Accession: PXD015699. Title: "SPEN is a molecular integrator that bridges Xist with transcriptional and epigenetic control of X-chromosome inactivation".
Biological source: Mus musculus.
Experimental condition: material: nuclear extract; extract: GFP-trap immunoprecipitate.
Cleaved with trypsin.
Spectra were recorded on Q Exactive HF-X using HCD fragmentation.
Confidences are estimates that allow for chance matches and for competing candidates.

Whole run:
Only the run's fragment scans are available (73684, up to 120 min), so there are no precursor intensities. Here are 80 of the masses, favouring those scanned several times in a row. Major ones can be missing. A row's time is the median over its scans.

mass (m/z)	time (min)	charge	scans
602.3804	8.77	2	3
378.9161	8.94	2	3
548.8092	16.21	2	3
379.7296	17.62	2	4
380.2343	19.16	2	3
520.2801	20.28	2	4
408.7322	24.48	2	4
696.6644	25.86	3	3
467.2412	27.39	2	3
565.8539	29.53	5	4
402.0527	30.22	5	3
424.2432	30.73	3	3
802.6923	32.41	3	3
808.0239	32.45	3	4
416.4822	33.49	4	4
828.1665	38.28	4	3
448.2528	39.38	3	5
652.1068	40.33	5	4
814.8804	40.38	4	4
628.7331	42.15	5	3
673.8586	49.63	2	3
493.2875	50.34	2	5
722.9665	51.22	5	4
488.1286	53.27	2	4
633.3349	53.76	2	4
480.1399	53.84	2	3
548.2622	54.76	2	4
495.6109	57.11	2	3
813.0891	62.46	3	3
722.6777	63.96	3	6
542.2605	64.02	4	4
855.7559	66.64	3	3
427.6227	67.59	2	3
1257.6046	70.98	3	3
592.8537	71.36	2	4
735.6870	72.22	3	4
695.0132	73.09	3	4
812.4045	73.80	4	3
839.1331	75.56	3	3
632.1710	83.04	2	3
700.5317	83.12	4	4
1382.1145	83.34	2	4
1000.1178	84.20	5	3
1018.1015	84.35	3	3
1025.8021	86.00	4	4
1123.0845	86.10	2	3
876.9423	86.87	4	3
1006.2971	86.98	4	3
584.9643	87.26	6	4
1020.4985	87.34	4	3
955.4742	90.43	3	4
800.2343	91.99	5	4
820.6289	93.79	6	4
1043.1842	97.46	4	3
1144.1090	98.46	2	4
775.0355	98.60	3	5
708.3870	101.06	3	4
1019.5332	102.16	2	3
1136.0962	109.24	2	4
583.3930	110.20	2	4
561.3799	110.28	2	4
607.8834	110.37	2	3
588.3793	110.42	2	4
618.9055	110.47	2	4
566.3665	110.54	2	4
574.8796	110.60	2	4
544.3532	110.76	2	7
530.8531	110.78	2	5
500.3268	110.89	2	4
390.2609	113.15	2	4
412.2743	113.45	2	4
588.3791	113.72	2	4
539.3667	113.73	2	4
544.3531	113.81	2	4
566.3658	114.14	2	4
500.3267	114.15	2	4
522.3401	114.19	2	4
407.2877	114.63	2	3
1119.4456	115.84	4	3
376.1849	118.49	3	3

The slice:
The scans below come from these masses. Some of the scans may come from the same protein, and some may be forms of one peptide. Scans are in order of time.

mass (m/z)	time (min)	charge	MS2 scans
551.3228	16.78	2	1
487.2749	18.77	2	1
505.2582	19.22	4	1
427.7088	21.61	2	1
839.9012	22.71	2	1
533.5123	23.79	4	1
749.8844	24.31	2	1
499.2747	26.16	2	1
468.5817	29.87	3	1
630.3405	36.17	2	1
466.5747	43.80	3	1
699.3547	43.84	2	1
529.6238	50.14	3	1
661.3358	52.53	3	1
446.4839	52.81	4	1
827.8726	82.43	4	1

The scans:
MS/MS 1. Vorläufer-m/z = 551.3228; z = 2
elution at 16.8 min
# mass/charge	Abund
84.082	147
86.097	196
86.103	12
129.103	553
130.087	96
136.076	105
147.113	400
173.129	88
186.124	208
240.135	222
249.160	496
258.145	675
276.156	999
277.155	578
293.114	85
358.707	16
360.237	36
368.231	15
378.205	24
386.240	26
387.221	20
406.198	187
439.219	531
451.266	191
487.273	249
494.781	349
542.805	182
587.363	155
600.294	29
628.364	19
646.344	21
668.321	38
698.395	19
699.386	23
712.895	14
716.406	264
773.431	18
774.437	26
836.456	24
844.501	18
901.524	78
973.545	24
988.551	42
Match: LSGKEINGRK
Reliability: secure
Alternatives: none found
Assignments: y_1 147.113; y_3 360.237; y_5 587.363; y_6 716.406; y_6^2+ 358.707; y_7 844.501; y_8 901.524; y_8^2+ 451.266; y_9 988.551; y_9^2+ 494.781; b_3 258.145; b_4 386.240; b_6 628.364; y_1-H2O 129.103; y_1-NH3 130.087; y_6-H2O 698.395; y_6-NH3 699.386; b_3-H2O 240.135; b_4-H2O 368.231; a_2 173.129; prec-NH3^2+ 542.805; int(GK) 186.124; imm(K-NH3) 84.082; imm(L/I) 86.097

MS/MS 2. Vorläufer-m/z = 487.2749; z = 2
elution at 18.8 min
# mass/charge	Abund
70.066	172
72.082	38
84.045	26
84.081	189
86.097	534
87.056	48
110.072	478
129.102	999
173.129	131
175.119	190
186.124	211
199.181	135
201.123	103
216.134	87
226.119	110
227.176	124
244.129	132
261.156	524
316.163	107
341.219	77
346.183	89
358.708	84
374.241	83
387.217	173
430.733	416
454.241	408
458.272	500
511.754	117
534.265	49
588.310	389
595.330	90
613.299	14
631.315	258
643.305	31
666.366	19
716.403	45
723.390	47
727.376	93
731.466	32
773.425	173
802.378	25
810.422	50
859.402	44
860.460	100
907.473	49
Relative to scan 1, the neutral mass is about 128.10 Da lighter. Shifted by that mass, divided by the ion's charge: scan 1's y_6 to 588.310 (y_5 here), y_7 to 716.403 (y_6 here), y_8 to 773.425 (y_7 here), y_8^2+ to 387.217 (y_7^2+ here), y_9 to 860.460 (y_8 here).
Match: LSGKEINGR
Reliability: secure
Alternatives: none found
Assignments: y_1 175.119; y_3 346.183; y_5 588.310; y_6 716.403; y_6^2+ 358.708; y_7 773.425; y_7^2+ 387.217; y_8 860.460; y_8^2+ 430.733; b_2 201.123; a_2 173.129; imm(E-H2O) 84.045; imm(K-NH3) 84.081; imm(L/I) 86.097; imm(N) 87.056
Likely interfering peptide: LGGNPGTNSR/2 at m/z 486.75, with y_5 534.265; y_6 631.315; y_8 802.378; y_9 859.402

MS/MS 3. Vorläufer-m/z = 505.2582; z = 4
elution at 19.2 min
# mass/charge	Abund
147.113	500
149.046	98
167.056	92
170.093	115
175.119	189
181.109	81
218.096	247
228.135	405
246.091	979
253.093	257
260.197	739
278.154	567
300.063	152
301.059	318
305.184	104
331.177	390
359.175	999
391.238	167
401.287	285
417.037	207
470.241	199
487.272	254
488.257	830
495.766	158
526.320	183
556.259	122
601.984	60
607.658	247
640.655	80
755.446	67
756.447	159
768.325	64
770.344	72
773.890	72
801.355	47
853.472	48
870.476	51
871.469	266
Match: not identified

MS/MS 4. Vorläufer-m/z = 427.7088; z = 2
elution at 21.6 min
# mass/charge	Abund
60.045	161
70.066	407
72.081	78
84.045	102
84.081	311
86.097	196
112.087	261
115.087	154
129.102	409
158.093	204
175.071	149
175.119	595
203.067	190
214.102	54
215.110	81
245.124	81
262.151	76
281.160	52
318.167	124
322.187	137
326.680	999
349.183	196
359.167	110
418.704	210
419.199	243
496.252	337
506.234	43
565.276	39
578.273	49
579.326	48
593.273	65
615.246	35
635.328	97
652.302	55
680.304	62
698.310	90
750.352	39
Match: SDRFSSR
Reliability: secure
Alternatives: none found
Assignments: y_1 175.119; y_2 262.151; y_3 349.183; y_4 496.252; y_5^2+ 326.680; b_2 203.067; b_3 359.167; b_4 506.234; b_5 593.273; b_6 680.304; y_1-NH3 158.093; y_2-NH3 245.124; y_5-NH3 635.328; y_5-NH3^2+ 318.167; y_6-NH3 750.352; a_1 60.045; a_2 175.071; a_5 565.276; a_6 652.302; prec-H2O^2+ 418.704; prec-NH3^2+ 419.199; imm(R-NH3) 112.087

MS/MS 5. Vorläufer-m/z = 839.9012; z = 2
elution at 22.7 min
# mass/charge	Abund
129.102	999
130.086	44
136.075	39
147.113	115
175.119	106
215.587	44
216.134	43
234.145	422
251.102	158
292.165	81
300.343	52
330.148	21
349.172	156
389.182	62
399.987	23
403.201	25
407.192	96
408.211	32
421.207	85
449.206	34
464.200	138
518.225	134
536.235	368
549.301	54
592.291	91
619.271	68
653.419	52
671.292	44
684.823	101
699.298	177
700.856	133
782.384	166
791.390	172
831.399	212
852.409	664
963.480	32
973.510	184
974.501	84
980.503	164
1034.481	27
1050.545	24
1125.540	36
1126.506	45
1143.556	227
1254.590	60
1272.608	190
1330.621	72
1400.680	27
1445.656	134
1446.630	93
Match: DYKEYKPYKDDSK
Reliability: secure
Alternatives: none found
Assignments: y_1 147.113; y_2 234.145; y_3 349.172; y_4 464.200; y_5 592.291; y_7 852.409; y_8 980.503; y_9 1143.556; y_10 1272.608; y_11^2+ 700.856; y_12^2+ 782.384; b_3 407.192; b_4 536.235; b_5 699.298; b_10 1330.621; b_11 1445.656; y_1-H2O 129.102; y_1-NH3 130.086; y_2-H2O 216.134; y_8-NH3 963.480; y_10-H2O 1254.590; b_3-H2O 389.182; b_4-H2O 518.225; a_2 251.102; int(YK) 292.165; int(YKE) 421.207; int(KEYK) 549.301; int(PYKDD) 619.271; imm(Y) 136.075

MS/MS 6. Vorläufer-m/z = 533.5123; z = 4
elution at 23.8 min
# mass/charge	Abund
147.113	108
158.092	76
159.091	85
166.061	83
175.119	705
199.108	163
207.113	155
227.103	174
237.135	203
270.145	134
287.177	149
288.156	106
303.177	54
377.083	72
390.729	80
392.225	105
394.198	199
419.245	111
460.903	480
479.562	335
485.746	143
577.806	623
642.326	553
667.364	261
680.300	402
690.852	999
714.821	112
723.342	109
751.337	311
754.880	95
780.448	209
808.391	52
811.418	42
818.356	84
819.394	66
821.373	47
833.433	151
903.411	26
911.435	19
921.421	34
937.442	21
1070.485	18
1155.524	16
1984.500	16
Match: VHGEAEGAPEALGREHTSQR
Reliability: secure
Alternatives: none found
Assignments: y_1 175.119; y_2 303.177; y_8^2+ 485.746; y_10^2+ 577.806; y_11^2+ 642.326; y_12^2+ 690.852; y_12^3+ 460.903; y_14^2+ 754.880; y_15^2+ 819.394; b_2 237.135; b_7 680.300; b_8 751.337; y_1-NH3 158.092; a_8 723.342; int(PE-CO) 199.108; int(PE) 227.103

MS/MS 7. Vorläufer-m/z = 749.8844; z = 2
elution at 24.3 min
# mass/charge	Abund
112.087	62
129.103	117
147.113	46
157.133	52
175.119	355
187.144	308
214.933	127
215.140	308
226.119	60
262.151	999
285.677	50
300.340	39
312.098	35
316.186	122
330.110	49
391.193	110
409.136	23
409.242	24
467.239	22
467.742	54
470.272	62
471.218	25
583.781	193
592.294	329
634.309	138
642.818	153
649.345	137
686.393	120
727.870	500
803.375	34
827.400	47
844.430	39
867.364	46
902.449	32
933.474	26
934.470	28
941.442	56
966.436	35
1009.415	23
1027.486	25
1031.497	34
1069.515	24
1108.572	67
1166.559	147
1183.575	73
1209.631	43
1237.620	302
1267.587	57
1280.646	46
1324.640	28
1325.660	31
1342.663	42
Match: TITPQNAPREESR
Reliability: secure
Alternatives: none found
Assignments: y_1 175.119; y_2 262.151; y_3 391.193; y_7 844.430; y_10 1183.575; y_10^2+ 592.294; y_11^2+ 642.818; b_2 215.140; b_3 316.186; b_10 1108.572; b_11 1237.620; b_12 1324.640; y_7-NH3 827.400; y_8-NH3 941.442; y_9-NH3 1069.515; y_10-NH3 1166.559; y_10-NH3^2+ 583.781; y_11-NH3 1267.587; y_11-NH3^2+ 634.309; a_2 187.144; int(PQ) 226.119; imm(R-NH3) 112.087

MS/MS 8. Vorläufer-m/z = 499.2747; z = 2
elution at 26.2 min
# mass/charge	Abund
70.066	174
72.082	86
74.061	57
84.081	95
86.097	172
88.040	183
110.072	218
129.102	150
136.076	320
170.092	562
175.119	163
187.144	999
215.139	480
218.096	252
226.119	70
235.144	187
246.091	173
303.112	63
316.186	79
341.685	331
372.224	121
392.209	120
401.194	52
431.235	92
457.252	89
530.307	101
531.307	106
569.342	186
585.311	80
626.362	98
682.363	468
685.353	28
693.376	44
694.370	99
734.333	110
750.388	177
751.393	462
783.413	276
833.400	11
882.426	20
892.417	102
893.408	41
Relative to scan 7, this peptide measures about 501.22 Da lighter. Recurring here: that scan's b_2, b_3 and y_1. Moved by the same mass, divided by the ion's charge: that scan's y_10 to 682.363 (y_6 here), y_10^2+ to 341.685 (y_6^2+ here), y_11^2+ to 392.209 (y_7^2+ here).
Match: TITPQNAPR
Reliability: secure
Alternatives: none found
Assignments: y_1 175.119; y_4 457.252; y_5 585.311; y_6 682.363; y_6^2+ 341.685; y_7 783.413; y_7^2+ 392.209; b_2 215.139; b_3 316.186; a_1 74.061; a_2 187.144; int(PQ) 226.119; imm(P) 70.066; imm(L/I) 86.097

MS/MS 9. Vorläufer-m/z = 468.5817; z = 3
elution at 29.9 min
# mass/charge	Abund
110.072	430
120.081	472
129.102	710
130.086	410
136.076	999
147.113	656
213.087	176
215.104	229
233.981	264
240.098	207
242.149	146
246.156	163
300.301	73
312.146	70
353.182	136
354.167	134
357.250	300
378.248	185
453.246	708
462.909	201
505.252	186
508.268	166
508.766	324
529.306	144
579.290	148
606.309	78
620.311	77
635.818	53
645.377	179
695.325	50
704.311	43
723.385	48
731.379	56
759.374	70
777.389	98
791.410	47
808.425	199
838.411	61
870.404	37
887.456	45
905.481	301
Match: QELQPYDRNLK
Reliability: probable
Alternatives: none found
Assignments: y_1 147.113; y_5 645.377; y_6 808.425; y_7 905.481; y_7^2+ 453.246; b_6 759.374; y_1-H2O 129.102; y_1-NH3 130.086; y_6-NH3 791.410; y_7-H2O 887.456; y_8-H2O^2+ 508.268; y_8-NH3^2+ 508.766; b_2-H2O 240.098; b_3-H2O 353.182; b_3-NH3 354.167; b_10-H2O^2+ 620.311; prec-NH3^3+ 462.909; int(LQ) 242.149; imm(Y) 136.076

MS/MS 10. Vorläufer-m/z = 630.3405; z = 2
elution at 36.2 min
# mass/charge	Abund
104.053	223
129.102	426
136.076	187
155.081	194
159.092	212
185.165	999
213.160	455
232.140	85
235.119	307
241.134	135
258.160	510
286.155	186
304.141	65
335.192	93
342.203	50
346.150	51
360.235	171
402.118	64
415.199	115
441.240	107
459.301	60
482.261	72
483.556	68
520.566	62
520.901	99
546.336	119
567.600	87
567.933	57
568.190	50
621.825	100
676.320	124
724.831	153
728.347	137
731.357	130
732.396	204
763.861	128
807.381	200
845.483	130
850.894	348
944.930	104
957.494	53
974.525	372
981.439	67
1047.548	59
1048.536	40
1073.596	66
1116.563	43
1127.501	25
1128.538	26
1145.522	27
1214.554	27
Match: WVEISNEVRK
Reliability: probable
Alternatives: none found
Assignments: y_6 732.396; y_7 845.483; y_8 974.525; y_9 1073.596; b_2 286.155; b_3 415.199; y_1-H2O 129.102; y_8-NH3 957.494; a_2 258.160; prec-NH3^2+ 621.825; int(VEI) 342.203; imm(W) 159.092

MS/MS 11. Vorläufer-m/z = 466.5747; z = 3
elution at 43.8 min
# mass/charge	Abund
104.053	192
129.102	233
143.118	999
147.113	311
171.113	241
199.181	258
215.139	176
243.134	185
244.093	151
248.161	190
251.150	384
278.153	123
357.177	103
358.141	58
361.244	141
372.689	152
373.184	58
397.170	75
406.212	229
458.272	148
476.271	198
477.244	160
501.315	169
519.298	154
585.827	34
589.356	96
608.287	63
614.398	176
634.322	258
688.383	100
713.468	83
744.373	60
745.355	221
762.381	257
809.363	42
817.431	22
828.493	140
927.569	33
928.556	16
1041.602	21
Match: LHPEMSNLDLTK
Reliability: secure
Alternatives: none found
Assignments: y_1 147.113; y_2 248.161; y_3 361.244; y_4 476.271; y_5 589.356; b_2 251.150; b_4 477.244; b_5 608.287; b_7 809.363; y_1-H2O 129.102; int(PEM) 358.141; imm(M) 104.053
Likely interfering peptide: GLQDLGAMK/2 at m/z 466.75, with b_2 171.113; y_2 278.153; y_4 406.212; y_5 519.298; y_6 634.322; y_7 762.381

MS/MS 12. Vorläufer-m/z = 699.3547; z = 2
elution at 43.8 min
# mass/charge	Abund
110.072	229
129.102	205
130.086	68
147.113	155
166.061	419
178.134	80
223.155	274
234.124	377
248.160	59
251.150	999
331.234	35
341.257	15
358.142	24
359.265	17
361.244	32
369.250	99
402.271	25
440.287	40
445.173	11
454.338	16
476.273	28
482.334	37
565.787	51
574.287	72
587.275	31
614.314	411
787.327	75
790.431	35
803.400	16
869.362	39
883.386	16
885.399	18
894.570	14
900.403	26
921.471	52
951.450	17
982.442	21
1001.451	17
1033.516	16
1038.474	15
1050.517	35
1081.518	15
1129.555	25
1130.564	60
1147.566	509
The same neutral mass as scan 11, in a different charge state and at about the same time. The peaks in common include scan 11's b_2, y_1, y_2, y_3 and y_4.
Match: LHPEMSNLDLTK
Reliability: probable
Alternatives: none found
Assignments: y_1 147.113; y_2 248.160; y_3 361.244; y_4 476.273; y_7 790.431; y_8 921.471; y_9 1050.517; y_10 1147.566; y_10^2+ 574.287; b_2 251.150; y_1-H2O 129.102; y_1-NH3 130.086; y_10-H2O 1129.555; a_2 223.155; int(PEM) 358.142; int(PEMS) 445.173; imm(H) 110.072

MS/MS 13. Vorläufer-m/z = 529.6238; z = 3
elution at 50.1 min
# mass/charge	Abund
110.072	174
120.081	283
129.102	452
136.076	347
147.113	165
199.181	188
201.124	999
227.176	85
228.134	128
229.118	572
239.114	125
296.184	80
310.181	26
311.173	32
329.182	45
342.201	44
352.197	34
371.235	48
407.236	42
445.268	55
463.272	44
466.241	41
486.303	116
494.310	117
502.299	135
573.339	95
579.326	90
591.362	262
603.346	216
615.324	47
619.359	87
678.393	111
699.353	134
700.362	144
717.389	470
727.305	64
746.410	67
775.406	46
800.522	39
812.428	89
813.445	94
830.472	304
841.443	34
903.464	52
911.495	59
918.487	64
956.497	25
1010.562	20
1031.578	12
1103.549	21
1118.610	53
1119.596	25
Match: LKELFDYSPPLHK
Reliability: secure
Alternatives: none found
Assignments: y_1 147.113; y_4 494.310; y_5 591.362; y_5^2+ 296.184; y_6 678.393; y_9 1103.549; b_6 746.410; y_1-H2O 129.102; imm(H) 110.072; imm(F) 120.081; imm(Y) 136.076
Likely interfering peptide: DLLNTGGLQK/2 at m/z 529.80, with b_2 229.118; b_3 342.201; y_5 502.299; y_6 603.346; y_7 717.389; y_8 830.472

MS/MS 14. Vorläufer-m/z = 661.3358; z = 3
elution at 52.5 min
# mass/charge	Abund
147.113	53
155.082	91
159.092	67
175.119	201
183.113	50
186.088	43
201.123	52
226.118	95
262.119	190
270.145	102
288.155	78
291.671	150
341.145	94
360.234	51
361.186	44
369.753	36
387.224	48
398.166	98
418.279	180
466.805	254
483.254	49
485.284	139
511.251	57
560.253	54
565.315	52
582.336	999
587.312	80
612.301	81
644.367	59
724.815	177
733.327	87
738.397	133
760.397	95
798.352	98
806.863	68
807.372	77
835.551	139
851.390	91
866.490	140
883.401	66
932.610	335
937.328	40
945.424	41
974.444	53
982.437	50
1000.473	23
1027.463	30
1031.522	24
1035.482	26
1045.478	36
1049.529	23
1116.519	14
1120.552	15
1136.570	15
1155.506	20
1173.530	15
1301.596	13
Match: SSLVNESEGAAAGAGVPGPGVR
Reliability: probable
Alternatives: none found
Assignments: y_1 175.119; y_5 485.284; y_6 582.336; y_6^2+ 291.671; y_10 866.490; b_3 288.155; b_4 387.224; b_10 974.444; b_11 1045.478; b_12 1116.519; b_13 1173.530; b_15 1301.596; y_6-NH3 565.315; b_3-H2O 270.145; b_5-H2O 483.254; b_6-H2O 612.301; b_11-H2O 1027.463; int(PG) 155.082; int(SL-H2O) 183.113; int(GAG) 186.088; int(SL) 201.123

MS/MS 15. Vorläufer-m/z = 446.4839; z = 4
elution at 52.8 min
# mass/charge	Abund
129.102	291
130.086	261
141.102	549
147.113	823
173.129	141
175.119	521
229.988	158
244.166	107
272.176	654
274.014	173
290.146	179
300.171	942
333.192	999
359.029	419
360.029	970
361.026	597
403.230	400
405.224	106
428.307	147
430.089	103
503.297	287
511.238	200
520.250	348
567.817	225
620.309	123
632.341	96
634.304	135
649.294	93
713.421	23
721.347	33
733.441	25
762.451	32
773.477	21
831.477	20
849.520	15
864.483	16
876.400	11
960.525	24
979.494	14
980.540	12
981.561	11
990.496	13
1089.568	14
Match: RFTDEESRVFLLDR
Reliability: secure
Alternatives: none found
Assignments: y_1 175.119; y_2 290.146; y_3 403.230; y_6 762.451; y_8^2+ 503.297; y_9^2+ 567.817; y_10^2+ 632.341; b_3 405.224; b_4 520.250; b_5 649.294; b_8^2+ 511.238; b_10^2+ 634.304

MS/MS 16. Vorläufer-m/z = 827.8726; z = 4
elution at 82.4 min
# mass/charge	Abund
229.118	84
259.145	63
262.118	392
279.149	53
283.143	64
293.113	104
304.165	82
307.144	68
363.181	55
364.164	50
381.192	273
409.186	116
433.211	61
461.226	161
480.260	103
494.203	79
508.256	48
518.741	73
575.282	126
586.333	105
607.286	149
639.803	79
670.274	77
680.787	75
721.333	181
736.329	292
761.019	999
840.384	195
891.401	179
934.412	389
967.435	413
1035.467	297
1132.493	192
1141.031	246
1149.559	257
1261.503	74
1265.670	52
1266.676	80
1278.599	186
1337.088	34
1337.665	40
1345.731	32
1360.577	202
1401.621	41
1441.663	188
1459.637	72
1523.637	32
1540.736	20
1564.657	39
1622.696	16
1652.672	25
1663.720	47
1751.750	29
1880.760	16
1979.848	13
Match: GFGFVEFEDPRDADDAVYELDGKELCSER
Reliability: secure
Alternatives: none found
Assignments: y_2 304.165; y_4 494.203; y_5 607.286; y_6 736.329; y_8^2+ 461.226; y_9^2+ 518.741; y_10 1149.559; y_10^2+ 575.282; y_11 1278.599; y_11^2+ 639.803; y_12 1441.663; y_12^2+ 721.333; y_13 1540.736; y_20^2+ 1141.031; y_20^3+ 761.019; y_23^3+ 891.401; y_25^3+ 967.435; y_27^3+ 1035.467; b_3 262.118; b_4 409.186; b_5 508.256; b_17^2+ 934.412; b_26^2+ 1459.637; b_14-H2O 1564.657; a_4 381.192; a_5 480.260; int(VE) 229.118; int(YE) 293.113; int(GFVE) 433.211

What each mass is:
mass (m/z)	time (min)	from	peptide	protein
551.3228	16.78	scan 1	LSGKEINGRK	Srsf5
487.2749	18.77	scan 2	LSGKEINGR	Srsf5
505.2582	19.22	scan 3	unknown	-
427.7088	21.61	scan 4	SDRFSSR	Srsf5
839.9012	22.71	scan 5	DYKEYKPYKDDSK	Bclaf1
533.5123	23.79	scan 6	VHGEAEGAPEALGREHTSQR	Tcf7
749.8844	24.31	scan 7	TITPQNAPREESR	Bclaf1
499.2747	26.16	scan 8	TITPQNAPR	Bclaf1
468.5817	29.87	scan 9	QELQPYDRNLK	Tcf7
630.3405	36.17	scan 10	WVEISNEVRK	Ubtf
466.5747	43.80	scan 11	LHPEMSNLDLTK	Ubtf
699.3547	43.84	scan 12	LHPEMSNLDLTK	Ubtf
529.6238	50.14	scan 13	LKELFDYSPPLHK	Bclaf1
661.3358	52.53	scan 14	SSLVNESEGAAAGAGVPGPGVR	Tcf7
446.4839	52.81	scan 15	RFTDEESRVFLLDR	Bclaf1
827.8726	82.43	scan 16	GFGFVEFEDPRDADDAVYELDGKELCSER	Srsf5

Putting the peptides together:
- Scans 1, 2, 4 and 16: 4 peptides of Serine/arginine-rich splicing factor 5 (Srsf5, O35326). These scans cover residues 38-66, 86-92 and 164-173 of its 269 residues.
- Scans 5, 7, 8, 13 and 15: 5 peptides of Bcl-2-associated transcription factor 1 (Bclaf1, Q8K019). These scans cover residues 303-315, 337-350, 503-515 and 727-739 of its 919 residues.
- Scans 6, 9 and 14: 3 peptides of Transcription factor 7 (Tcf7, Q00417). These scans cover residues 53-94 and 278-288 of its 419 residues.
- Scans 10, 11 and 12: 2 peptides of Nucleolar transcription factor 1 (Ubtf, P25976). These scans cover residues 72-81 and 133-144 of its 765 residues.